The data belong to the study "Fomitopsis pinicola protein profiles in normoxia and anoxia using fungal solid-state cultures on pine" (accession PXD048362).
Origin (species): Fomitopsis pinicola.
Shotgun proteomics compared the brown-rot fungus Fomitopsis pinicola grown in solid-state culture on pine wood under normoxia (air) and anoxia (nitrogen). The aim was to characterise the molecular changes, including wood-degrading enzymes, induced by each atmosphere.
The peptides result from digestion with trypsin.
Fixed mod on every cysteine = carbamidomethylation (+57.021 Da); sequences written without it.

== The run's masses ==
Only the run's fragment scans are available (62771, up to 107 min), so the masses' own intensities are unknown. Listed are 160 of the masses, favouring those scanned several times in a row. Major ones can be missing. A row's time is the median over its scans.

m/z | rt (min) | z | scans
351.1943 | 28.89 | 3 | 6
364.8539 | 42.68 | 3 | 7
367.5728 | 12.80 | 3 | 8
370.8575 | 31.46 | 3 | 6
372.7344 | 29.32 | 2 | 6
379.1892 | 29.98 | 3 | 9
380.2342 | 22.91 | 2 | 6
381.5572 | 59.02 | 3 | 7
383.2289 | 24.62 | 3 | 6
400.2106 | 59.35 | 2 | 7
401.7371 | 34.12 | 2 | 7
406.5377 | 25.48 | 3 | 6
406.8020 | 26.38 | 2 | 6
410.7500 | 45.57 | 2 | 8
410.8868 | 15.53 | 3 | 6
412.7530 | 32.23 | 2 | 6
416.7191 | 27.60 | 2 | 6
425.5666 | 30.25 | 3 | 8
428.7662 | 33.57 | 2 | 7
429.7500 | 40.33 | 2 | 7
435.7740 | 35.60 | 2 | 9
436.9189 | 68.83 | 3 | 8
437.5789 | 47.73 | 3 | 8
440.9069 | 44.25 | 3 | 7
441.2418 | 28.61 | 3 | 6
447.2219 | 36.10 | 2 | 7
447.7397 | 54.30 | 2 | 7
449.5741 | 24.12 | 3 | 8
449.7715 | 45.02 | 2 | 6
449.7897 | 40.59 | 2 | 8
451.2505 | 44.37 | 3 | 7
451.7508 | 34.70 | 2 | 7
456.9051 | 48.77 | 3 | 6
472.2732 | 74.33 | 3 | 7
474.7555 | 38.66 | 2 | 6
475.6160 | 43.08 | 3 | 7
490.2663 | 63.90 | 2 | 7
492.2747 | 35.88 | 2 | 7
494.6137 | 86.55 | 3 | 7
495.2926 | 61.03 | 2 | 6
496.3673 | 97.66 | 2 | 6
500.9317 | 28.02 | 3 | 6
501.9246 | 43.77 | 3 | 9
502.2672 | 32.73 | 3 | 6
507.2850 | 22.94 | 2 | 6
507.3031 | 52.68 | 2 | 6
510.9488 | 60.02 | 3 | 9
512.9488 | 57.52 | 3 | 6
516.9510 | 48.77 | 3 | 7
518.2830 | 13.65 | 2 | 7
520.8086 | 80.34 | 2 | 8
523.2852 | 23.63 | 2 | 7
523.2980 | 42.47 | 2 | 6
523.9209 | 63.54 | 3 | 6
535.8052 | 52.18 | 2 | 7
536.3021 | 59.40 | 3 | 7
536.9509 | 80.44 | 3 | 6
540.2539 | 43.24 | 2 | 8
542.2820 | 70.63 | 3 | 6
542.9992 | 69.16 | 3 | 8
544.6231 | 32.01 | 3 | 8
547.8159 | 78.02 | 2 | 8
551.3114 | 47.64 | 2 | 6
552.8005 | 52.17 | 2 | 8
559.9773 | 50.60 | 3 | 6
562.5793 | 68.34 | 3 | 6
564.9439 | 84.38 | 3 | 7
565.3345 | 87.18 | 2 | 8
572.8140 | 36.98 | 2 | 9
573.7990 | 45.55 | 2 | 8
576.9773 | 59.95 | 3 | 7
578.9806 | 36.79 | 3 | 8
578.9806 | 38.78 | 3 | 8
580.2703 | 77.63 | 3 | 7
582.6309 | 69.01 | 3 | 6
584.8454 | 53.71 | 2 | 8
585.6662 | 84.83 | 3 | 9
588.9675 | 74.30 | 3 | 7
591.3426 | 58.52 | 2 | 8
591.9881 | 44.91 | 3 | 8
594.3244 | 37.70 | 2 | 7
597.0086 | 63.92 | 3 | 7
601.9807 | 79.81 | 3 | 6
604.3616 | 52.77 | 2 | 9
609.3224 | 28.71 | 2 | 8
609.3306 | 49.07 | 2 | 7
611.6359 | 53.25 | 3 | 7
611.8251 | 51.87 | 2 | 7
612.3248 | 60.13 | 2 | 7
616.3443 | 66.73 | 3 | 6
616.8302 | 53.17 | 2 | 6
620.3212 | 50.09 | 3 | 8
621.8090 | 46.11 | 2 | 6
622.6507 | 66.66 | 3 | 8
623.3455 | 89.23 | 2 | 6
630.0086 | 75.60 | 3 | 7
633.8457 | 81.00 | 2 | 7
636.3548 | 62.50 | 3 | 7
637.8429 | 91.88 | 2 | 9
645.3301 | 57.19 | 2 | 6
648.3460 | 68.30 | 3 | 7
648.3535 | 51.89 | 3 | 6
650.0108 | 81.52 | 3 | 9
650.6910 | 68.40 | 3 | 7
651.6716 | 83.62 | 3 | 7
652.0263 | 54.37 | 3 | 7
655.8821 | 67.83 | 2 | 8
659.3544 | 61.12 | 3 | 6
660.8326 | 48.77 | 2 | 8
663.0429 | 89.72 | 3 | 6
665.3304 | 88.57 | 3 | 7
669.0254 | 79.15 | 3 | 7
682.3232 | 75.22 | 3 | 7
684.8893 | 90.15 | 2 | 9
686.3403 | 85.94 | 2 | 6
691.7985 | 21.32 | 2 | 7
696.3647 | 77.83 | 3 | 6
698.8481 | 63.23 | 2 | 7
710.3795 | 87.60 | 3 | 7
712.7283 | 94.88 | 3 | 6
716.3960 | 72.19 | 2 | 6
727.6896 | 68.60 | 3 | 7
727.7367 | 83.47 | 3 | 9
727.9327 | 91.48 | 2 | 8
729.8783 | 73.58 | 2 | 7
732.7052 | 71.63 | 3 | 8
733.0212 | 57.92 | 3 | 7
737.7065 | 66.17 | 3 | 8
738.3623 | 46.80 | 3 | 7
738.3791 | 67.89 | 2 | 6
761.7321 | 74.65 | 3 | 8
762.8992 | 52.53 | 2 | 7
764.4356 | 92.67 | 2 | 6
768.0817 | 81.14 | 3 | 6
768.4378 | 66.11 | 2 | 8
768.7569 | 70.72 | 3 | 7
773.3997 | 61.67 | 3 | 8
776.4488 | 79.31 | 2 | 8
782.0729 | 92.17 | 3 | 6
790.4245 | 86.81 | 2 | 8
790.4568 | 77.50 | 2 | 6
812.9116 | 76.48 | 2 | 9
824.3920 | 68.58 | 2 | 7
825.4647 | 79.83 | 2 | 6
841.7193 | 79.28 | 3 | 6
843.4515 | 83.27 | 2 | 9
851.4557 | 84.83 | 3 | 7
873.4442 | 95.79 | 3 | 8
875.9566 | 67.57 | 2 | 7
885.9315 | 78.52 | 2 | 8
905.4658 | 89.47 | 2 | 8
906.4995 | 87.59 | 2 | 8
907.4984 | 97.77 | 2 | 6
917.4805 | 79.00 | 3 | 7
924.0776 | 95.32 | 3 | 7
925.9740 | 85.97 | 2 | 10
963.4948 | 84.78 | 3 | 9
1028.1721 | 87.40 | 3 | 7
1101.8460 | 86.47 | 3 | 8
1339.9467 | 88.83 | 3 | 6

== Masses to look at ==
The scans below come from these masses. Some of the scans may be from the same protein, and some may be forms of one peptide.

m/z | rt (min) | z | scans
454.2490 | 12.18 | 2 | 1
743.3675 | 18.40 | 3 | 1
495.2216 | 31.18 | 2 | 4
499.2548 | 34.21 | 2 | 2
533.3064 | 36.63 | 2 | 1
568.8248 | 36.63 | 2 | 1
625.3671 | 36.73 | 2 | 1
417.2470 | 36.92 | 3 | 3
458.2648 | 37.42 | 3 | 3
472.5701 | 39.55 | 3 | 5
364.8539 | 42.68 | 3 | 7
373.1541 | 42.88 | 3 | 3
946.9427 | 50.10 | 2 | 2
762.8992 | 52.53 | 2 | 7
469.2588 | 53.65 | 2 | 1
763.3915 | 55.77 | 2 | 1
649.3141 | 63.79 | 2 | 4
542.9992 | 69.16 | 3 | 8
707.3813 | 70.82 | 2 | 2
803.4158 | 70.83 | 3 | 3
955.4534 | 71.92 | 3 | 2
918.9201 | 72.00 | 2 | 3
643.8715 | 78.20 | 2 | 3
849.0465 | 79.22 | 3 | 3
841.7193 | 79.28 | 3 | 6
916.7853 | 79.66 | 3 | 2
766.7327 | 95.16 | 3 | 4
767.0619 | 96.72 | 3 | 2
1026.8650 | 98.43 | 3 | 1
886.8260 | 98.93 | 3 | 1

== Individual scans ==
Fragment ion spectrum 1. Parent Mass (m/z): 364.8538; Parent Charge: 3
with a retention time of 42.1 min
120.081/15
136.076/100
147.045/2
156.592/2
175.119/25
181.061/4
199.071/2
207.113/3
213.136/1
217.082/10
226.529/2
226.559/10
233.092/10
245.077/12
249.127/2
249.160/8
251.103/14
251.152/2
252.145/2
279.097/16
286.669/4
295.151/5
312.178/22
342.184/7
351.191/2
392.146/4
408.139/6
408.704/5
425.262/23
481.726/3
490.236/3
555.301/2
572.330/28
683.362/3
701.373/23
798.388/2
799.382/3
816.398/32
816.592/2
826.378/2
Explained peaks: 120.08 (imm F); 136.08 (imm Y); 156.59 (y2²⁺); 175.12 (y1); 213.14 (y3²⁺); 217.08 (int. DE-CO); 245.08 (int. DE); 249.16 (a2); 251.10 (int. YD-CO); 251.15 (int. LH); 279.10 (int. YD); 286.67 (y4²⁺); 295.15 (y2-NH3); 312.18 (y2); 342.18 (y5-H2O²⁺); 351.19 (y5²⁺); 392.15 (int. DEF); 408.14 (int. YDE); 408.70 (y6²⁺); 425.26 (y3); 481.73 (y7-NH3²⁺); 490.24 (y7²⁺); 555.30 (y4-NH3); 572.33 (y4); 683.36 (y5-H2O); 701.37 (y5); 798.39 (y6-H2O); 816.40 (y6)
Rank 1: IYDEFLHR
Chance of being right: 99%
Alternative assignments: none in contention
From: Aldehyde dehydrogenase domain-containing protein (FOMPIDRAFT_1131909, S8DX43, Fomitopsis schrenkii)

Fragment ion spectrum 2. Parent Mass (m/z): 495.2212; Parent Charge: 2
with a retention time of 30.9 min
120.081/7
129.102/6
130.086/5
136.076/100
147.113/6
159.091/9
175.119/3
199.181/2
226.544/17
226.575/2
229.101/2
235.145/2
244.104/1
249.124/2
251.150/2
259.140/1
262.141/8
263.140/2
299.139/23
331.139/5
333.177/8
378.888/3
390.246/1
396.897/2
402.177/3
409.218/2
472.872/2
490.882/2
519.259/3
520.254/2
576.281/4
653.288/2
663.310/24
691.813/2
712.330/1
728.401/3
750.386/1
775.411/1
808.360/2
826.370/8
Explained peaks: 129.10 (y1-H2O); 130.09 (y1-NH3); 136.08 (imm Y); 147.11 (y1); 159.09 (imm W); 262.14 (y2); 299.14 (a2); 331.14 (int. SGW); 333.18 (y3); 402.18 (int. SGWA); 519.26 (y4); 576.28 (y5); 663.31 (y6); 808.36 (y7-H2O); 826.37 (y7)
Rank 1: YYSGWADK
Chance of being right: 99%
Alternative assignments: none in contention
From: Aldehyde dehydrogenase domain-containing protein (FOMPIDRAFT_1131909, S8DX43, Fomitopsis schrenkii)

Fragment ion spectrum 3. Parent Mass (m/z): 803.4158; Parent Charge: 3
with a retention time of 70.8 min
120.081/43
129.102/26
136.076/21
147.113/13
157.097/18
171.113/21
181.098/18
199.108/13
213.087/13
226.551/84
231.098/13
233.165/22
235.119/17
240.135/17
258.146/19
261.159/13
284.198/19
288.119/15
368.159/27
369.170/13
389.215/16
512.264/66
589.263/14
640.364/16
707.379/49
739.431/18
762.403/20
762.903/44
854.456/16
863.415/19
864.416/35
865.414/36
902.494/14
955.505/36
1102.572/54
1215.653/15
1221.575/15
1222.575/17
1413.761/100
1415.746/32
Explained peaks: 120.08 (imm F); 129.10 (a2); 136.08 (imm Y); 147.11 (y1); 157.10 (b2); 171.11 (int. PT-CO); 181.10 (int. PT-H2O); 199.11 (int. PT); 213.09 (int. TE-H2O); 231.10 (int. TE); 233.17 (int. FI-CO); 235.12 (int. PH); 240.14 (b3-H2O); 258.15 (b3); 261.16 (int. FI); 288.12 (int. GTE); 368.16 (int. GYF); 512.26 (y4); 589.26 (b6-H2O); 640.36 (y5); 707.38 (y12²⁺); 739.43 (y6); 762.40 (y13-H2O²⁺); 762.90 (y13-NH3²⁺); 854.46 (y7); 955.51 (y8); 1102.57 (y9); 1215.65 (y10); 1413.76 (y12)
Rank 1: VGTEGYFIQPTIFTDVKPHMK
Chance of being right: 99%
Alternative assignments: none in contention
From: Aldehyde dehydrogenase domain-containing protein (FOMPIDRAFT_1131909, S8DX43, Fomitopsis schrenkii)

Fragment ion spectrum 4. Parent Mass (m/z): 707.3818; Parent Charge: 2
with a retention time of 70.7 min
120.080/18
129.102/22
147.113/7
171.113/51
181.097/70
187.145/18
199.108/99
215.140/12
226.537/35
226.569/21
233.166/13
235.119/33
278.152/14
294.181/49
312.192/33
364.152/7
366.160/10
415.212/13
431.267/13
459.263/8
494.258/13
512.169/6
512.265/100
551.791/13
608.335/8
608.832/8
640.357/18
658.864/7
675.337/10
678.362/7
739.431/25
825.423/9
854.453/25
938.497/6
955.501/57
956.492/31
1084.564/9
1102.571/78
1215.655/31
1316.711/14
Relative to scan 3, the neutral mass is about 994.48 Da lighter. The peaks in common include that scan's y1, y4, y5, y6, y7, y8, y9 and y10.
Explained peaks: 120.08 (imm F); 129.10 (y1-H2O); 147.11 (y1); 171.11 (a2); 181.10 (b2-H2O); 187.15 (int. TI-CO); 199.11 (b2); 215.14 (int. TI); 235.12 (int. PH); 278.15 (y2); 294.18 (b3-H2O); 312.19 (b3); 364.15 (int. FTD); 366.16 (int. PHM); 415.21 (y3); 431.27 (a4); 459.26 (b4); 494.26 (y4-H2O); 512.27 (y4); 551.79 (y9²⁺); 608.34 (y10²⁺); 608.83 (y10²⁺+i); 640.36 (y5); 658.86 (y11²⁺); 675.34 (b6); 739.43 (y6); 854.45 (y7); 955.50 (y8); 1084.56 (y9-H2O); 1102.57 (y9); 1215.66 (y10); 1316.71 (y11)
Rank 1: PTIFTDVKPHMK
Chance of being right: 99%
Alternative assignments: none in contention
From: Aldehyde dehydrogenase domain-containing protein (FOMPIDRAFT_1131909, S8DX43, Fomitopsis schrenkii)

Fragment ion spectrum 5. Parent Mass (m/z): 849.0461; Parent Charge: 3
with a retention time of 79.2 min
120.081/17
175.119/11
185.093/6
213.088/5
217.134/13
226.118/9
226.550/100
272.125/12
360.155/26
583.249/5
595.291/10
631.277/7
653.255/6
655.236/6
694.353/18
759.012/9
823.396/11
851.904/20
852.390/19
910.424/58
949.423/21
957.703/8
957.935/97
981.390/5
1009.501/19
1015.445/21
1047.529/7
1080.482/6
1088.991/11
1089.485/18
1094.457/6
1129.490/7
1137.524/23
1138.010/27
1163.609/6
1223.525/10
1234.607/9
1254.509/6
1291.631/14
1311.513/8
Explained peaks: 120.08 (imm F); 175.12 (y1); 185.09 (int. DP-CO); 213.09 (int. DP); 226.12 (int. PQ); 272.13 (b3); 360.16 (int. DPF); 595.29 (y4); 631.28 (b6); 694.35 (y5); 823.40 (y6); 910.42 (y7); 949.42 (y16-NH3²⁺); 957.94 (y16²⁺); 1009.50 (y8); 1015.45 (y17²⁺); 1080.48 (y18-NH3²⁺); 1088.99 (y18²⁺); 1089.49 (y18²⁺+i); 1137.52 (y19²⁺); 1223.53 (y21²⁺); 1234.61 (y10); 1254.51 (b11); 1291.63 (y11); 1311.51 (b12)
Rank 1: VGDPFDPDNFQGPQVSEVQYER, carrying a sodium ion in place of a proton (+21.982 Da) at an undetermined site
Chance of being right: 90%
Alternative assignments: none in contention
From: Aldehyde dehydrogenase domain-containing protein (FOMPIDRAFT_1131909, S8DX43, Fomitopsis schrenkii)

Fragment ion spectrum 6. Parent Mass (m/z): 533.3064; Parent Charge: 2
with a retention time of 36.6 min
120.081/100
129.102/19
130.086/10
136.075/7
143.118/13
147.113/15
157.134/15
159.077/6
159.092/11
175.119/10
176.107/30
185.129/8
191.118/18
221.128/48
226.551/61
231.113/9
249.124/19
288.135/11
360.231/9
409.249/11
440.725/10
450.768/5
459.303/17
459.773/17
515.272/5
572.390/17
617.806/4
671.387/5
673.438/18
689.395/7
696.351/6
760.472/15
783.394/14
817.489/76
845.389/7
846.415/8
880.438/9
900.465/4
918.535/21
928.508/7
Explained peaks: 120.08 (imm F); 129.10 (y1-H2O); 130.09 (y1-NH3); 147.11 (y1); 159.08 (int. TG); 221.13 (a2); 231.11 (b2-H2O); 249.12 (b2); 288.14 (b3-H2O); 360.23 (y3); 409.25 (y8²⁺); 450.77 (y9-H2O²⁺); 459.30 (y4); 459.77 (y9²⁺); 572.39 (y5); 673.44 (y6); 760.47 (y7); 817.49 (y8); 918.54 (y9)
Rank 1: FTGSTLVGRK
Chance of being right: 99%
Alternative assignments: none in contention
From: Aldehyde dehydrogenase domain-containing protein (FOMPIDRAFT_1131909, S8DX43, Fomitopsis schrenkii)

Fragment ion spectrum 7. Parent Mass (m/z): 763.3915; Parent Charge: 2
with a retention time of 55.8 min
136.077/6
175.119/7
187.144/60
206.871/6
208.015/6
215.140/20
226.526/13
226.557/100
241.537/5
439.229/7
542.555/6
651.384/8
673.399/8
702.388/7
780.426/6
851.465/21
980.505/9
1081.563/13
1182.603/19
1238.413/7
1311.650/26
Explained peaks: 136.08 (imm Y); 175.12 (y1); 187.14 (a2); 215.14 (b2); 439.23 (y3); 651.38 (y5); 780.43 (y6); 851.47 (y7); 980.51 (y8); 1081.56 (y9); 1182.60 (y10); 1311.65 (y11)
Rank 1: TIETTEAQ[Deamidated]LVYTR
Chance of being right: 99%
Alternative assignments: none in contention
From: Aldehyde dehydrogenase domain-containing protein (FOMPIDRAFT_1131909, S8DX43, Fomitopsis schrenkii)

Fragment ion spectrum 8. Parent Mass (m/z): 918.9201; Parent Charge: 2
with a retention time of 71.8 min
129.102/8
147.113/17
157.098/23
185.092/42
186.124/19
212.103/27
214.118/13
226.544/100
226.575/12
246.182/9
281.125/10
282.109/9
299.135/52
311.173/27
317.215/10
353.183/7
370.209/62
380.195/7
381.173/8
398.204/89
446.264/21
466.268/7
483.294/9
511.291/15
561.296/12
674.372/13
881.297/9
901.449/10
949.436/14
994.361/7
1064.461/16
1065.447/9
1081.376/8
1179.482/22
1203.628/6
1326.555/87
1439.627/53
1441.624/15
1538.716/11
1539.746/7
Explained peaks: 129.10 (y1-H2O); 147.11 (y1); 157.10 (a2); 185.09 (b2); 186.12 (int. NV-CO); 212.10 (int. PN); 214.12 (int. NV); 246.18 (y2); 281.13 (b3-H2O); 282.11 (b3-NH3); 299.14 (b3); 311.17 (int. PNV); 317.22 (y3); 370.21 (a4); 380.20 (b4-H2O); 381.17 (b4-NH3); 398.20 (b4); 446.26 (y4); 483.29 (a5); 511.29 (b5); 561.30 (y5); 674.37 (y6); 949.44 (y8); 1064.46 (y9); 1179.48 (y10); 1326.56 (y11); 1439.63 (y12); 1538.72 (y13)
Rank 1: SPNVIFDDCDLDEAVK
Chance of being right: 99%
Alternative assignments: none in contention
From: Aldehyde dehydrogenase domain-containing protein (FOMPIDRAFT_1131909, S8DX43, Fomitopsis schrenkii)

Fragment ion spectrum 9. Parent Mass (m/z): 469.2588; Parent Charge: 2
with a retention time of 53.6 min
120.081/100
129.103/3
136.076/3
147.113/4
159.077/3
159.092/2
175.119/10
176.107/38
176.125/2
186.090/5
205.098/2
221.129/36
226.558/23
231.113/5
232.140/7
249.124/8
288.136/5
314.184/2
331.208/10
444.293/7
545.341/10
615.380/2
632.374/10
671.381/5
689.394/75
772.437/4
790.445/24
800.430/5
Against scan 6, this peptide measures about 128.10 Da lighter. The peaks in common include scan 6's b2. Shifted by that mass: that scan's y3 to 232.14 (y2 here), y4 to 331.21 (y3 here), y5 to 444.29 (y4 here), y6 to 545.34 (y5 here), y7 to 632.37 (y6 here).
Explained peaks: 120.08 (imm F); 159.08 (int. TG); 175.12 (y1); 221.13 (a2); 231.11 (b2-H2O); 232.14 (y2); 249.12 (b2); 288.14 (b3-H2O); 314.18 (y3-NH3); 331.21 (y3); 444.29 (y4); 545.34 (y5); 632.37 (y6); 671.38 (y7-H2O); 689.39 (y7); 772.44 (y8-H2O); 790.45 (y8)
Rank 1: FTGSTLVGR
Chance of being right: 99%
Alternative assignments: none in contention
From: Aldehyde dehydrogenase domain-containing protein (FOMPIDRAFT_1131909, S8DX43, Fomitopsis schrenkii)

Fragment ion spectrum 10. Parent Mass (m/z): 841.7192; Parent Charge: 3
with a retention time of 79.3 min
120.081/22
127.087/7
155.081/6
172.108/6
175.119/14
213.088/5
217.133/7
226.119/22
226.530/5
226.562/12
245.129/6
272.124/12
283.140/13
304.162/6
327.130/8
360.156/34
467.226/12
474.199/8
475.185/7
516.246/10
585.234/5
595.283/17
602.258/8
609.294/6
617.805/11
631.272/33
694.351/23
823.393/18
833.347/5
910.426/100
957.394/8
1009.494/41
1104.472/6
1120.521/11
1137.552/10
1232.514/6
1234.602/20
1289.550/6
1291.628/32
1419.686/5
Compared with scan 5, this peptide measures about 21.98 Da lighter. Shared peaks include scan 5's y1, y4, y5, y6, y7, y8, y10 and y11. Shifted by that mass: scan 5's b11 to 1232.51, b12 to 1289.55.
Explained peaks: 120.08 (imm F); 127.09 (int. GP-CO); 155.08 (int. GP); 175.12 (y1); 213.09 (int. DP); 217.13 (int. PF-CO); 226.12 (int. PQ); 245.13 (int. PF); 272.12 (b3); 283.14 (int. QGP); 304.16 (y2); 327.13 (int. PDN); 360.16 (int. DPF); 467.23 (y3); 474.20 (int. PDNF); 475.19 (int. DPFD); 516.25 (b5); 595.28 (y4); 602.26 (int. PDNFQ); 609.29 (y10-NH3²⁺); 617.81 (y10²⁺); 631.27 (b6); 694.35 (y5); 823.39 (y6); 910.43 (y7); 957.39 (b9); 1009.49 (y8); 1104.47 (b10); 1120.52 (y9-NH3); 1137.55 (y9); 1232.51 (b11); 1234.60 (y10); 1289.55 (b12); 1291.63 (y11); 1419.69 (y12)
Rank 1: VGDPFDPDNFQGPQVSEVQYER
Chance of being right: 99%
Alternative assignments: none in contention
From: Aldehyde dehydrogenase domain-containing protein (FOMPIDRAFT_1131909, S8DX43, Fomitopsis schrenkii)

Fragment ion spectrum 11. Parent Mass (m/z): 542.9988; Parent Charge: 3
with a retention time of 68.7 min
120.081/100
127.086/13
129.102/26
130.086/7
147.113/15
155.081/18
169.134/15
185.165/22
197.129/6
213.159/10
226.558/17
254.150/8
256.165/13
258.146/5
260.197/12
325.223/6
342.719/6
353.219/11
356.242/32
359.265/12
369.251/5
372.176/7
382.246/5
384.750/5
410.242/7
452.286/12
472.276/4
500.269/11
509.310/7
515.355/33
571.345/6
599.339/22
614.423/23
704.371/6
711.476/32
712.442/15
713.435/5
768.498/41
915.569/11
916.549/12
Explained peaks: 120.08 (imm F); 127.09 (int. GP-CO); 129.10 (y1-H2O); 130.09 (y1-NH3); 147.11 (y1); 155.08 (int. GP); 169.13 (int. PV-CO); 185.17 (a2); 197.13 (int. PV); 213.16 (b2); 254.15 (int. GPV); 256.17 (int. VGV); 258.15 (int. KE); 260.20 (y2); 353.22 (int. PVGV); 356.24 (y7²⁺); 359.27 (y3); 369.25 (int. GVVI); 372.18 (int. EEI); 384.75 (y8²⁺); 452.29 (b4-H2O); 500.27 (int. KEEI); 515.36 (y5); 571.35 (a5); 599.34 (b5); 614.42 (y6); 711.48 (y7); 768.50 (y8); 915.57 (y9)
Rank 1: IVKEEIFGPVGVVIK
Chance of being right: 99%
Alternative assignments: none in contention
From: Aldehyde dehydrogenase domain-containing protein (FOMPIDRAFT_1131909, S8DX43, Fomitopsis schrenkii)

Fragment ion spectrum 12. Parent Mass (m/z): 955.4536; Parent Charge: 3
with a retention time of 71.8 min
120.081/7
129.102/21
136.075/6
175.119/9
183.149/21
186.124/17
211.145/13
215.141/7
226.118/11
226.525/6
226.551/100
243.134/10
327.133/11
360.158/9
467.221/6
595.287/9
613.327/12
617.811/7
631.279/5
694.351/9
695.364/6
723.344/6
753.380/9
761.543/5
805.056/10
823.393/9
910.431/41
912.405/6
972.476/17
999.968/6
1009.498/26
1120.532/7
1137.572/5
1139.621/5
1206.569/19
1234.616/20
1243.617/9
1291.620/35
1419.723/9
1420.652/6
Relative to scan 10, this peptide measures about 341.20 Da heavier. Shared peaks include that scan's y5, y6, y7, y8, y9, y10, y10²⁺ and y11. Moved by the same mass: scan 10's b3 to 613.33 (b6 here), b6 to 972.48 (b9 here).
Explained peaks: 120.08 (imm F); 136.08 (imm Y); 175.12 (y1); 186.12 (a2); 226.12 (int. PQ); 360.16 (int. DPF); 467.22 (y3); 595.29 (y4); 613.33 (b6); 617.81 (y10²⁺); 694.35 (y5); 723.34 (b13²⁺); 823.39 (y6); 910.43 (y7); 972.48 (b9); 1009.50 (y8); 1120.53 (y9-NH3); 1137.57 (y9); 1234.62 (y10); 1291.62 (y11)
Rank 1: NVKVGDPFDPDNFQGPQVSEVQYER
Chance of being right: 99%
Alternative assignments: none in contention
From: Aldehyde dehydrogenase domain-containing protein (FOMPIDRAFT_1131909, S8DX43, Fomitopsis schrenkii)

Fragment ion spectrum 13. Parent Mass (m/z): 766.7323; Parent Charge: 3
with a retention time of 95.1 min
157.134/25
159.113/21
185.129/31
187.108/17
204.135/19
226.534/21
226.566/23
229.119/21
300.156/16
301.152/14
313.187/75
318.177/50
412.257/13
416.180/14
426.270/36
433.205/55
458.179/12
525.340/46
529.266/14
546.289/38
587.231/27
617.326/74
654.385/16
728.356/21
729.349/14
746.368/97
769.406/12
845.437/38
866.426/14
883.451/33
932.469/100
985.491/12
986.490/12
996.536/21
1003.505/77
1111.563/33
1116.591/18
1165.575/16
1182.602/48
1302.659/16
Explained peaks: 157.13 (a2); 185.13 (b2); 187.11 (y2-NH3); 204.14 (y2); 229.12 (int. VE); 300.16 (int. IDA); 301.15 (y3-NH3); 313.19 (b3); 318.18 (y3); 412.26 (int. AQLV); 416.18 (y4-NH3); 426.27 (b4); 433.21 (y4); 525.34 (b5); 529.27 (y5-NH3); 546.29 (y5); 617.33 (y6); 654.39 (b6); 728.36 (y7-H2O); 746.37 (y7); 769.41 (b7); 845.44 (y8); 866.43 (b8-NH3); 883.45 (b8); 932.47 (y9); 985.49 (y10-H2O); 986.49 (y10-H2O+i); 996.54 (b9); 1003.51 (y10); 1111.56 (b10); 1116.59 (y11); 1165.58 (b11-NH3); 1182.60 (b11); 1302.66 (y13)
Rank 1: LAQLVEDNIDALASVEALDNGK
Chance of being right: 99%
Alternative assignments: none in contention
From: Aldehyde dehydrogenase domain-containing protein (FOMPIDRAFT_1131909, S8DX43, Fomitopsis schrenkii)

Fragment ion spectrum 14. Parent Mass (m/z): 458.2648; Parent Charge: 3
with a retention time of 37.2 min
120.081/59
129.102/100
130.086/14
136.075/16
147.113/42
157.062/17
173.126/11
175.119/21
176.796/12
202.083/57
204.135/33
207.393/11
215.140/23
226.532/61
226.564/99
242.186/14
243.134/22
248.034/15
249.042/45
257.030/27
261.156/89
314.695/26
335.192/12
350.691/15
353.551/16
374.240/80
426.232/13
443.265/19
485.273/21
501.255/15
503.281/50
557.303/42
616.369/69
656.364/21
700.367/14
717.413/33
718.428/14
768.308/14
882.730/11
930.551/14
Explained peaks: 129.10 (y1-H2O); 130.09 (y1-NH3); 147.11 (y1); 202.08 (b2); 204.14 (y2); 215.14 (int. TL); 242.19 (int. LK); 243.13 (int. LE); 261.16 (y3); 374.24 (y4); 426.23 (b4-NH3); 443.27 (b4); 485.27 (y5-H2O); 503.28 (y5); 557.30 (b5); 616.37 (y6); 656.36 (b6); 717.41 (y7)
Rank 1: SNLKNVTLELGGK
Chance of being right: 99%
Alternative assignments: none in contention
From: Aldehyde dehydrogenase domain-containing protein (FOMPIDRAFT_1131909, S8DX43, Fomitopsis schrenkii)

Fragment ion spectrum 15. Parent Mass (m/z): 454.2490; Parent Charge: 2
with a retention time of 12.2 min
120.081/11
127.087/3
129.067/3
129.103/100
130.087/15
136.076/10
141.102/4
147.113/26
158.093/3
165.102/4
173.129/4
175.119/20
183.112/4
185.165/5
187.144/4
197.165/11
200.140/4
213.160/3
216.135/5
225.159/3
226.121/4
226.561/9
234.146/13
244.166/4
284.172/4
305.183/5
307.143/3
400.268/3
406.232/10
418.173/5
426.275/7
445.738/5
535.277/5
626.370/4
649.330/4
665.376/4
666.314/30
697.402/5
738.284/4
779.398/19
Explained peaks: 129.10 (y1-H2O); 130.09 (y1-NH3); 147.11 (y1); 216.14 (y2-H2O); 225.16 (b2-NH3); 234.15 (y2); 305.18 (y3); 406.23 (y4); 445.74 (p-NH3²⁺); 535.28 (y5); 666.31 (y6); 779.40 (y7)
Rank 1: KIMETASK
Chance of being right: 99%
Alternative assignments: none in contention
From: Aldehyde dehydrogenase domain-containing protein (FOMPIDRAFT_1131909, S8DX43, Fomitopsis schrenkii)

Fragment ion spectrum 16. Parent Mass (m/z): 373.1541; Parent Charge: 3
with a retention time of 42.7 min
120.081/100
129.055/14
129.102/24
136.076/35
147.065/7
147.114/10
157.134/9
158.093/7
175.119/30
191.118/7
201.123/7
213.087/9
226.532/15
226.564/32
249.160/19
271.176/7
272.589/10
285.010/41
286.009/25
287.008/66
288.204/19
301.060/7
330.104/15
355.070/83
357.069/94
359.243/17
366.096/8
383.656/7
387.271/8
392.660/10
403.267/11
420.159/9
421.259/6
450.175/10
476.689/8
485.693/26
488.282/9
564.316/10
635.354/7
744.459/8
Explained peaks: 120.08 (imm F); 158.09 (y1-NH3); 175.12 (y1); 191.12 (a2); 271.18 (y2-NH3); 288.20 (y2); 383.66 (y6-H2O²⁺); 387.27 (y3); 392.66 (y6²⁺); 450.18 (y7²⁺); 476.69 (y8-H2O²⁺); 485.69 (y8²⁺)
Rank 1: FADEDDVLR with a calcium ion in place of two protons (+37.947 Da); the site is not settled
Chance of being right: 90%
Alternative assignments: none in contention
From: Aldehyde dehydrogenase domain-containing protein (FOMPIDRAFT_1131909, S8DX43, Fomitopsis schrenkii)

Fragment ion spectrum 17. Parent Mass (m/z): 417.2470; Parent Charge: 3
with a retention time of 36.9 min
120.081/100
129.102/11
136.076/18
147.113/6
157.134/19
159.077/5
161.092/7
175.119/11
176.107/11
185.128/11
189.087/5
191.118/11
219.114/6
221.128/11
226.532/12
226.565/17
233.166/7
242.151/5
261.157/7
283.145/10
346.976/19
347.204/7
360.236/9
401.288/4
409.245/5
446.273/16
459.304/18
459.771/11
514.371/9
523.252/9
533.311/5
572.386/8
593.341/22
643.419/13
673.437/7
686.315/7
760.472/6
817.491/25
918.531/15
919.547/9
Relative to scan 6, this peptide measures about 184.12 Da heavier. Recurring here: scan 6's y4, y5, y6, y7, y8, y8²⁺, y9 and y9²⁺.
Explained peaks: 120.08 (imm F); 129.10 (y1-H2O); 147.11 (y1); 157.13 (a2); 159.08 (int. TG); 161.09 (int. ST-CO); 185.13 (b2); 189.09 (int. ST); 191.12 (int. AF-CO); 219.11 (int. AF); 360.24 (y3); 409.25 (y8²⁺); 459.30 (y4); 459.77 (y9²⁺); 533.31 (y10²⁺); 572.39 (y5); 673.44 (y6); 760.47 (y7); 817.49 (y8); 918.53 (y9)
Rank 1: IAFTGSTLVGRK
Chance of being right: 99%
Alternative assignments: none in contention
From: Aldehyde dehydrogenase domain-containing protein (FOMPIDRAFT_1131909, S8DX43, Fomitopsis schrenkii)
Another precursor seems to contribute: GALFVATR (2+), giving 175.12 (y1); 242.15 (b3); 347.20 (y3); 446.27 (y4); 593.34 (y5)

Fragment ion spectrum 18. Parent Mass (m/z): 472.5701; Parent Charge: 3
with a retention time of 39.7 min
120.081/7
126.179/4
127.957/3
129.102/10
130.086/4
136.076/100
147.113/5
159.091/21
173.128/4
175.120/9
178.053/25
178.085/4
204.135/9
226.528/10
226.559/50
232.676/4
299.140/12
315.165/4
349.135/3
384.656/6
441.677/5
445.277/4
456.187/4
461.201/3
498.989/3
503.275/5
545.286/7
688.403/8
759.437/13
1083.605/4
Relative to scan 2, this peptide measures about 426.26 Da heavier. Recurring here: that scan's y1. Moved by the same mass: scan 2's y2 to 688.40 (y6 here), y3 to 759.44 (y7 here).
Explained peaks: 129.10 (y1-H2O); 130.09 (y1-NH3); 136.08 (imm Y); 147.11 (y1); 159.09 (imm W); 204.14 (y2); 299.14 (a2); 315.17 (y3-NH3); 445.28 (y4); 545.29 (y10²⁺); 688.40 (y6); 759.44 (y7)
Rank 1: YYSGWADKIQGK
Chance of being right: 99%
Alternative assignments: none in contention
From: Aldehyde dehydrogenase domain-containing protein (FOMPIDRAFT_1131909, S8DX43, Fomitopsis schrenkii)

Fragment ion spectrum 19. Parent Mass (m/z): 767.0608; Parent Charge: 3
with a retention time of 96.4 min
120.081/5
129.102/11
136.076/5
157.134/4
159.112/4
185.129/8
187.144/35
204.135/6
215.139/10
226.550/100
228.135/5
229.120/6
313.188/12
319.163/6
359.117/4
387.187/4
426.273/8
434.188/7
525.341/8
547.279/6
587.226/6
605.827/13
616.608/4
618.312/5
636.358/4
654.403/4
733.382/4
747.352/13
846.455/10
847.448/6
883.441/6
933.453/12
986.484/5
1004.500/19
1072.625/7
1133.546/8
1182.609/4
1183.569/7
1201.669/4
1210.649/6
Compared with scan 13, the neutral mass is about 0.99 Da heavier. The peaks in common include scan 13's b2, b3, b4, b5, b11 and y2. Shifted by that mass: scan 13's y3 to 319.16, y4 to 434.19, y5 to 547.28, y6 to 618.31, y7 to 747.35.
Explained peaks: 129.10 (y1-H2O); 157.13 (a2); 185.13 (b2); 204.14 (y2); 313.19 (b3); 319.16 (y3); 387.19 (int. ASVE); 426.27 (b4); 434.19 (y4); 525.34 (b5); 547.28 (y5); 618.31 (y6); 747.35 (y7); 933.45 (y9); 986.48 (y10-H2O); 1004.50 (y10); 1182.61 (b11)
Rank 1: LAQLVEDNIDALASVEALDN[Deamidated]GK
Chance of being right: 99%
Alternative assignments: none in contention
From: Aldehyde dehydrogenase domain-containing protein (FOMPIDRAFT_1131909, S8DX43, Fomitopsis schrenkii)

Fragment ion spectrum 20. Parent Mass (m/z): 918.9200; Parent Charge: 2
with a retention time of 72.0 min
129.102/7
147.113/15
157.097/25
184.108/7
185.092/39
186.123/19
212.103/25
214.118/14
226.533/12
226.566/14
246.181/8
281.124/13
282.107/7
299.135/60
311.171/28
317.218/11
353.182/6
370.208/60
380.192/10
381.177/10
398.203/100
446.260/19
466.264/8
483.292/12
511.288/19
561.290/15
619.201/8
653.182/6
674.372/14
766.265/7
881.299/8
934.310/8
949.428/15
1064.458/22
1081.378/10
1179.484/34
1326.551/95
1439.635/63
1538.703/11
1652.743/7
The same precursor as scan 8 and at about the same time. Recurring here: that scan's y5, y6, y8, y9, y10, y11, y12 and y13.
Explained peaks: 129.10 (y1-H2O); 147.11 (y1); 157.10 (a2); 184.11 (int. PN-CO); 185.09 (b2); 186.12 (int. NV-CO); 212.10 (int. PN); 214.12 (int. NV); 246.18 (y2); 281.12 (b3-H2O); 282.11 (b3-NH3); 299.14 (b3); 311.17 (int. PNV); 317.22 (y3); 370.21 (a4); 380.19 (b4-H2O); 381.18 (b4-NH3); 398.20 (b4); 446.26 (y4); 483.29 (a5); 511.29 (b5); 561.29 (y5); 674.37 (y6); 949.43 (y8); 1064.46 (y9); 1179.48 (y10); 1326.55 (y11); 1439.64 (y12); 1538.70 (y13); 1652.74 (y14)
Rank 1: SPNVIFDDCDLDEAVK
Chance of being right: 99%
Alternative assignments: none in contention
From: Aldehyde dehydrogenase domain-containing protein (FOMPIDRAFT_1131909, S8DX43, Fomitopsis schrenkii)

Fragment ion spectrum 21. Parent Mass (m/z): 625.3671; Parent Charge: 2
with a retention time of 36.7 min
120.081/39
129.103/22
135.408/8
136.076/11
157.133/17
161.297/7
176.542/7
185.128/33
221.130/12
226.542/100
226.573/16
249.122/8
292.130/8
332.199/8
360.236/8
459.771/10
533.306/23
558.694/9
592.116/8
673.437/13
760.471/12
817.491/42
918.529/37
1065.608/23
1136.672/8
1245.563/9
Same neutral mass as scan 17, in a different charge state and at about the same time. The peaks in common include scan 17's b2, y3, y6, y7, y8, y9, y9²⁺ and y10²⁺.
Explained peaks: 120.08 (imm F); 129.10 (y1-H2O); 157.13 (a2); 185.13 (b2); 221.13 (int. FT-CO); 249.12 (int. FT); 332.20 (b3); 360.24 (y3); 459.77 (y9²⁺); 533.31 (y10²⁺); 673.44 (y6); 760.47 (y7); 817.49 (y8); 918.53 (y9); 1065.61 (y10)
Rank 1: IAFTGSTLVGRK
Chance of being right: 99%
Alternative assignments: none in contention
From: Aldehyde dehydrogenase domain-containing protein (FOMPIDRAFT_1131909, S8DX43, Fomitopsis schrenkii)

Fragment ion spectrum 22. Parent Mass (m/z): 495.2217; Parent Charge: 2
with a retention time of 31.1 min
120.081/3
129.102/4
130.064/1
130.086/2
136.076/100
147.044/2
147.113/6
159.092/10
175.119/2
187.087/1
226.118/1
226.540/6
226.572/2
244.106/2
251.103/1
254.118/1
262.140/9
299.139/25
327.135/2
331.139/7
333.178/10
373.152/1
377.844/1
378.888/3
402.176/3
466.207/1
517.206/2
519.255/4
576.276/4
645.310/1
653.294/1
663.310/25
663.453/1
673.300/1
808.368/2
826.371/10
The same precursor as scan 2 and at about the same time. The peaks in common include scan 2's y1, y2, y3, y4, y5, y6 and y7.
Explained peaks: 129.10 (y1-H2O); 130.09 (y1-NH3); 136.08 (imm Y); 147.11 (y1); 159.09 (imm W); 244.11 (int. GW); 251.10 (int. YS); 262.14 (y2); 299.14 (a2); 327.14 (b2); 331.14 (int. SGW); 333.18 (y3); 373.15 (int. WAD); 402.18 (int. SGWA); 519.26 (y4); 576.28 (y5); 663.31 (y6); 808.37 (y7-H2O); 826.37 (y7)
Rank 1: YYSGWADK
Chance of being right: 99%
Alternative assignments: none in contention
From: Aldehyde dehydrogenase domain-containing protein (FOMPIDRAFT_1131909, S8DX43, Fomitopsis schrenkii)

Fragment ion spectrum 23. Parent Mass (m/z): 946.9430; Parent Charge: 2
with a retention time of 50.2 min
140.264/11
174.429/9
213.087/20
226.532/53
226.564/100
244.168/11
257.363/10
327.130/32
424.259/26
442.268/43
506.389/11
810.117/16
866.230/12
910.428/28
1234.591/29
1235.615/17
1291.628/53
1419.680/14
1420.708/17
Relative to scan 10, this peptide measures about 630.26 Da lighter. Shared peaks include scan 10's y7, y10, y11 and y12. Moved by the same mass: that scan's b9 to 327.13 (b3 here).
Explained peaks: 213.09 (b2); 327.13 (b3); 910.43 (y7); 1234.59 (y10); 1291.63 (y11); 1419.68 (y12)
Rank 1: PDNFQGPQVSEVQYER
Chance of being right: 90%
Alternative assignments: none in contention
From: Aldehyde dehydrogenase domain-containing protein (FOMPIDRAFT_1131909, S8DX43, Fomitopsis schrenkii)

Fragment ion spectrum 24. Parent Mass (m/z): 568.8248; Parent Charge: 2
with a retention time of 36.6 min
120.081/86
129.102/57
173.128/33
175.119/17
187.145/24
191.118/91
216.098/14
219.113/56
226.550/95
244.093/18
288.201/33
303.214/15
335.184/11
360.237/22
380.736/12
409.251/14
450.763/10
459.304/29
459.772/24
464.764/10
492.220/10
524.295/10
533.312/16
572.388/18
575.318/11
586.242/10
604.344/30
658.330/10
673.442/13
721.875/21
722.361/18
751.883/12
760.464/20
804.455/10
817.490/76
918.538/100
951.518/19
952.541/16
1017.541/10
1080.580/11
Relative to scan 6, the neutral mass is about 71.04 Da heavier. The peaks in common include scan 6's y4, y5, y6, y7, y8, y8²⁺, y9 and y9²⁺.
Explained peaks: 120.08 (imm F); 129.10 (y1-H2O); 191.12 (a2); 219.11 (b2); 303.21 (y2); 360.24 (y3); 380.74 (y7²⁺); 409.25 (y8²⁺); 450.76 (y9-H2O²⁺); 459.30 (y4); 459.77 (y9²⁺); 524.30 (y10-H2O²⁺); 533.31 (y10²⁺); 572.39 (y5); 673.44 (y6); 760.46 (y7); 817.49 (y8); 918.54 (y9)
Rank 1: AFTGSTLVGRK
Chance of being right: 99%
Alternative assignments: none in contention
From: Aldehyde dehydrogenase domain-containing protein (FOMPIDRAFT_1131909, S8DX43, Fomitopsis schrenkii)

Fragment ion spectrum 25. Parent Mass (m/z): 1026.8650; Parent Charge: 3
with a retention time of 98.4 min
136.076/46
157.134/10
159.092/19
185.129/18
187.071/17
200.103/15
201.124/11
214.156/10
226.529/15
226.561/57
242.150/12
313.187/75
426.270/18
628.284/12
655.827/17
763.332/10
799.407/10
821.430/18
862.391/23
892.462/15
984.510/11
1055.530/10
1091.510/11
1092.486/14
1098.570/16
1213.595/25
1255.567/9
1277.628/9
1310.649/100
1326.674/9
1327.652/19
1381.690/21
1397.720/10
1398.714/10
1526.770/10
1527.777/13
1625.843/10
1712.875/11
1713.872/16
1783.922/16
Relative to scan 13, this peptide measures about 780.40 Da heavier. Recurring here: that scan's b2, b3 and b4. Shifted by that mass: that scan's y3 to 1098.57 (y9 here), y4 to 1213.60 (y10 here), y5 to 1326.67 (y11 here), y6 to 1397.72 (y12 here), y7 to 1526.77 (y13 here).
Explained peaks: 157.13 (a2); 159.09 (imm W); 185.13 (b2); 201.12 (y2-NH3); 313.19 (b3); 426.27 (b4); 799.41 (y6); 892.46 (y16²⁺); 984.51 (y18²⁺); 1098.57 (y9); 1213.60 (y10); 1277.63 (y23²⁺); 1326.67 (y11); 1397.72 (y12); 1398.71 (y12+i); 1526.77 (y13); 1527.78 (y13+i); 1625.84 (y14); 1712.88 (y15); 1713.87 (y15+i); 1783.92 (y16)
Rank 1: LAQLVEDNIDALASVEALDNGKTFFWAK
Chance of being right: 99%
Alternative assignments: none in contention
From: Aldehyde dehydrogenase domain-containing protein (FOMPIDRAFT_1131909, S8DX43, Fomitopsis schrenkii)

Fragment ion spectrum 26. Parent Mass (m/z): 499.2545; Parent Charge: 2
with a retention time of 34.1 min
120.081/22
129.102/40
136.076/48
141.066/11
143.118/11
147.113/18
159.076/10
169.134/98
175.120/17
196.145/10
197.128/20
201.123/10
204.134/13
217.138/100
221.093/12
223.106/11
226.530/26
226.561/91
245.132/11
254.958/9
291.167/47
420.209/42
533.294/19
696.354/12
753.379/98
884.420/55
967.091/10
Explained peaks: 129.10 (y1-H2O); 136.08 (imm Y); 147.11 (y1); 204.13 (y2); 217.14 (a2); 221.09 (int. GY); 245.13 (b2); 291.17 (y3); 420.21 (y4); 533.29 (y5); 696.35 (y6); 753.38 (y7); 884.42 (y8)
Rank 1: IMGYIESGK
Chance of being right: 99%
Alternative assignments: none in contention
From: Aldehyde dehydrogenase domain-containing protein (FOMPIDRAFT_1131909, S8DX43, Fomitopsis schrenkii)

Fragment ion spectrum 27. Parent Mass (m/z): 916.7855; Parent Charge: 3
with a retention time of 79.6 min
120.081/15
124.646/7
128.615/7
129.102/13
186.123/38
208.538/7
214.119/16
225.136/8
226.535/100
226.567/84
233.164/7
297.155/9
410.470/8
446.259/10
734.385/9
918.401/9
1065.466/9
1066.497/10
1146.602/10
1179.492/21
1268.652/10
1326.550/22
Relative to scan 8, this peptide measures about 911.51 Da heavier. The peaks in common include that scan's y4, y10 and y11.
Explained peaks: 120.08 (imm F); 129.10 (y1-H2O); 186.12 (a2); 214.12 (b2); 297.16 (b3-H2O); 446.26 (y4); 1179.49 (y10); 1326.55 (y11)
Rank 1: NVTLELGGKSPNVIFDDCDLDEAVK
Chance of being right: 60%
Alternative assignments: none in contention
From: Aldehyde dehydrogenase domain-containing protein (FOMPIDRAFT_1131909, S8DX43, Fomitopsis schrenkii), if the peptide is right

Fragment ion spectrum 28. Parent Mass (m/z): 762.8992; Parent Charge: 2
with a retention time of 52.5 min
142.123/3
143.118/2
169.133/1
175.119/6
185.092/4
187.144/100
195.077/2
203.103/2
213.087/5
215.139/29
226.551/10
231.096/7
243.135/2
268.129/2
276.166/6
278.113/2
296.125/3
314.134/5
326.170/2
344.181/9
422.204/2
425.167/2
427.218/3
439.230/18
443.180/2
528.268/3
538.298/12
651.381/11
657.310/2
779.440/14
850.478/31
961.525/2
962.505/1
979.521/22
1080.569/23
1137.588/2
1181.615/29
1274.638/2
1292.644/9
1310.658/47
Compared with scan 7, the neutral mass is about 0.98 Da lighter. Recurring here: that scan's b2, y1, y3 and y5. Moved by the same mass: scan 7's y6 to 779.44, y7 to 850.48, y8 to 979.52, y9 to 1080.57, y10 to 1181.62.
Explained peaks: 175.12 (y1); 185.09 (int. TT-H2O); 187.14 (a2); 203.10 (int. TT); 213.09 (int. ET-H2O); 215.14 (b2); 231.10 (int. ET); 243.14 (int. IE); 276.17 (y2); 326.17 (b3-H2O); 344.18 (b3); 422.20 (y3-NH3); 427.22 (b4-H2O); 439.23 (y3); 528.27 (b5-H2O); 538.30 (y4); 651.38 (y5); 657.31 (b6-H2O); 779.44 (y6); 850.48 (y7); 979.52 (y8); 1080.57 (y9); 1181.62 (y10); 1292.64 (y11-H2O); 1310.66 (y11)
Rank 1: TIETTEAQLVYTR
Chance of being right: 99%
Alternative assignments: none in contention
From: Aldehyde dehydrogenase domain-containing protein (FOMPIDRAFT_1131909, S8DX43, Fomitopsis schrenkii)

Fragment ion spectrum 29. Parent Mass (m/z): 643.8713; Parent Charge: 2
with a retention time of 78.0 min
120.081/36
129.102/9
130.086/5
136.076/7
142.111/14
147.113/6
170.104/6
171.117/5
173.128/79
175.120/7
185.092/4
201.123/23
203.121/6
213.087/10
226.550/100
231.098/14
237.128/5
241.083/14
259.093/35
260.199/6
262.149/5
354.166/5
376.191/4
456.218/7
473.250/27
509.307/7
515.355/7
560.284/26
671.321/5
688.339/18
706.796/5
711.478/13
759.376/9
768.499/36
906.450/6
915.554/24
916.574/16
Relative to scan 11, this peptide measures about 340.25 Da lighter. Recurring here: that scan's y1, y2, y5, y7 and y8. Moved by the same mass: that scan's b5 to 259.09 (b2 here).
Explained peaks: 120.08 (imm F); 129.10 (y1-H2O); 130.09 (y1-NH3); 147.11 (y1); 231.10 (a2); 241.08 (b2-H2O); 259.09 (b2); 260.20 (y2); 354.17 (b3-H2O); 515.36 (y5); 711.48 (y7); 768.50 (y8)
Rank 1: EEIFGPVGVVIK
Chance of being right: 99%
Alternative assignments: none in contention
From: Aldehyde dehydrogenase domain-containing protein (FOMPIDRAFT_1131909, S8DX43, Fomitopsis schrenkii)

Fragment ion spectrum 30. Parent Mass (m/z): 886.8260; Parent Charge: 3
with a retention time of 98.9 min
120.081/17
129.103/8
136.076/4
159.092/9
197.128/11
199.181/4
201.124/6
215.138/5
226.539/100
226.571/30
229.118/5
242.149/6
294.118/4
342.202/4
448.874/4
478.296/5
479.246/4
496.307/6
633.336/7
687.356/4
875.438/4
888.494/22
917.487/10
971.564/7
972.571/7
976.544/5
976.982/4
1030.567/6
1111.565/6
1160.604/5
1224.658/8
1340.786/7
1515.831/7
Explained peaks: 120.08 (imm F); 129.10 (y1-H2O); 159.09 (imm W); 633.34 (b6); 917.49 (b9); 971.56 (y8); 972.57 (y8+i); 1030.57 (b10); 1515.83 (y12)
Rank 1: HEPIGVVGQIIPWNFPILMLAWK
Chance of being right: 60%
Alternative assignments: none in contention
From: Aldehyde dehydrogenase domain-containing protein (FOMPIDRAFT_1131909, S8DX43, Fomitopsis schrenkii), if the peptide is right

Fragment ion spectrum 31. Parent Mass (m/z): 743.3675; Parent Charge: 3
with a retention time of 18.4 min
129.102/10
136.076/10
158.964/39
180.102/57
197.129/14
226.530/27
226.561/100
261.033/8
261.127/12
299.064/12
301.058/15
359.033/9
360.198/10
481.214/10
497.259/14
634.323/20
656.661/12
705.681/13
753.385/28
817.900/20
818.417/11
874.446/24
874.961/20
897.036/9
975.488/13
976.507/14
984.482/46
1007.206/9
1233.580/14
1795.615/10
Explained peaks: 136.08 (imm Y); 197.13 (b2-CH4SO); 261.13 (b2); 360.20 (y4); 481.21 (b4); 497.26 (y5); 634.32 (y6); 656.66 (y19³⁺); 753.39 (y15²⁺); 817.90 (y16²⁺); 874.45 (y17²⁺); 975.49 (y19-H2O²⁺); 976.51 (y10); 984.48 (y19²⁺)
Rank 1: IM[Oxidation]GYIESGKQEGATLHHGGAR
Chance of being right: 90%
Alternative assignments: none in contention
From: Aldehyde dehydrogenase domain-containing protein (FOMPIDRAFT_1131909, S8DX43, Fomitopsis schrenkii)

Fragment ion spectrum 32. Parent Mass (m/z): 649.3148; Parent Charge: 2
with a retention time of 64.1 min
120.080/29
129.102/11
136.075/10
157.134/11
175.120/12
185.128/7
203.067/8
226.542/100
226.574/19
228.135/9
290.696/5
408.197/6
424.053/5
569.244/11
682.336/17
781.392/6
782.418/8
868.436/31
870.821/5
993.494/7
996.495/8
Explained peaks: 120.08 (imm F); 175.12 (y1); 203.07 (b2); 682.34 (y5); 868.44 (y7); 996.50 (y8)
Rank 1: SDVQSVISCFR
Chance of being right: 99%
Alternative assignments: none in contention
From: Aldehyde dehydrogenase domain-containing protein (FOMPIDRAFT_1131909, S8DX43, Fomitopsis schrenkii)

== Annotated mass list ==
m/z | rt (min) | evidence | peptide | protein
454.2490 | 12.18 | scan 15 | KIMETASK | Aldehyde dehydrogenase domain-containing protein (S8DX43)
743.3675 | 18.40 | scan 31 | IM[Oxidation]GYIESGKQEGATLHHGGAR | Aldehyde dehydrogenase domain-containing protein (S8DX43)
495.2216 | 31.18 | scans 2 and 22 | YYSGWADK | Aldehyde dehydrogenase domain-containing protein (S8DX43)
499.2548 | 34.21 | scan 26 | IMGYIESGK | Aldehyde dehydrogenase domain-containing protein (S8DX43)
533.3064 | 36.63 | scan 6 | FTGSTLVGRK | Aldehyde dehydrogenase domain-containing protein (S8DX43)
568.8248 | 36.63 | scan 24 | AFTGSTLVGRK | Aldehyde dehydrogenase domain-containing protein (S8DX43)
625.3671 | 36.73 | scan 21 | IAFTGSTLVGRK | Aldehyde dehydrogenase domain-containing protein (S8DX43)
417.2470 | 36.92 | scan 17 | IAFTGSTLVGRK | Aldehyde dehydrogenase domain-containing protein (S8DX43)
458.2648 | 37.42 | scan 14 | SNLKNVTLELGGK | Aldehyde dehydrogenase domain-containing protein (S8DX43)
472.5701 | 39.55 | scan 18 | YYSGWADKIQGK | Aldehyde dehydrogenase domain-containing protein (S8DX43)
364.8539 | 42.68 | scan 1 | IYDEFLHR | Aldehyde dehydrogenase domain-containing protein (S8DX43)
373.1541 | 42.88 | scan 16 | FADEDDVLR plus a calcium ion in place of two protons (+37.947 Da), site not determined | Aldehyde dehydrogenase domain-containing protein (S8DX43)
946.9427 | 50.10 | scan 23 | PDNFQGPQVSEVQYER | Aldehyde dehydrogenase domain-containing protein (S8DX43)
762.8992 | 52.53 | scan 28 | TIETTEAQLVYTR | Aldehyde dehydrogenase domain-containing protein (S8DX43)
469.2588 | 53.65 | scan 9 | FTGSTLVGR | Aldehyde dehydrogenase domain-containing protein (S8DX43)
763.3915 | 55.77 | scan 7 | TIETTEAQ[Deamidated]LVYTR | Aldehyde dehydrogenase domain-containing protein (S8DX43)
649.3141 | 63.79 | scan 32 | SDVQSVISCFR | Aldehyde dehydrogenase domain-containing protein (S8DX43)
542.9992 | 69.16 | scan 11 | IVKEEIFGPVGVVIK | Aldehyde dehydrogenase domain-containing protein (S8DX43)
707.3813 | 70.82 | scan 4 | PTIFTDVKPHMK | Aldehyde dehydrogenase domain-containing protein (S8DX43)
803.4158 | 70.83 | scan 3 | VGTEGYFIQPTIFTDVKPHMK | Aldehyde dehydrogenase domain-containing protein (S8DX43)
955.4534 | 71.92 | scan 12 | NVKVGDPFDPDNFQGPQVSEVQYER | Aldehyde dehydrogenase domain-containing protein (S8DX43)
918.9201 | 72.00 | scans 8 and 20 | SPNVIFDDCDLDEAVK | Aldehyde dehydrogenase domain-containing protein (S8DX43)
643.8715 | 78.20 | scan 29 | EEIFGPVGVVIK | Aldehyde dehydrogenase domain-containing protein (S8DX43)
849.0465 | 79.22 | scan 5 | VGDPFDPDNFQGPQVSEVQYER, carrying a sodium ion in place of a proton (+21.982 Da) at an undetermined site | Aldehyde dehydrogenase domain-containing protein (S8DX43)
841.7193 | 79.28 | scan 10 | VGDPFDPDNFQGPQVSEVQYER | Aldehyde dehydrogenase domain-containing protein (S8DX43)
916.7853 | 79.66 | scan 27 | NVTLELGGKSPNVIFDDCDLDEAVK (uncertain) | Aldehyde dehydrogenase domain-containing protein (S8DX43), if the peptide is right
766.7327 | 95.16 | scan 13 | LAQLVEDNIDALASVEALDNGK | Aldehyde dehydrogenase domain-containing protein (S8DX43)
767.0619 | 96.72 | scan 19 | LAQLVEDNIDALASVEALDN[Deamidated]GK | Aldehyde dehydrogenase domain-containing protein (S8DX43)
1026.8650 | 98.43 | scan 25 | LAQLVEDNIDALASVEALDNGKTFFWAK | Aldehyde dehydrogenase domain-containing protein (S8DX43)
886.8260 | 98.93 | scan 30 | HEPIGVVGQIIPWNFPILMLAWK (uncertain) | Aldehyde dehydrogenase domain-containing protein (S8DX43), if the peptide is right

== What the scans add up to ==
- Scans 1, 2, 3, 4, 5, 6, 7, 8, 9, 10, 11, 12, 13, 14, 15, 16, 17, 18, 19, 20, 21, 22, 23, 24, 25, 26, 28, 29, 31 and 32: 24 peptides of Aldehyde dehydrogenase domain-containing protein (FOMPIDRAFT_1131909, S8DX43, Fomitopsis schrenkii). These scans cover residues 91-154, 240-287, 313-320 and 327-417 of its 498 residues. Scans 27 and 30 may belong here too.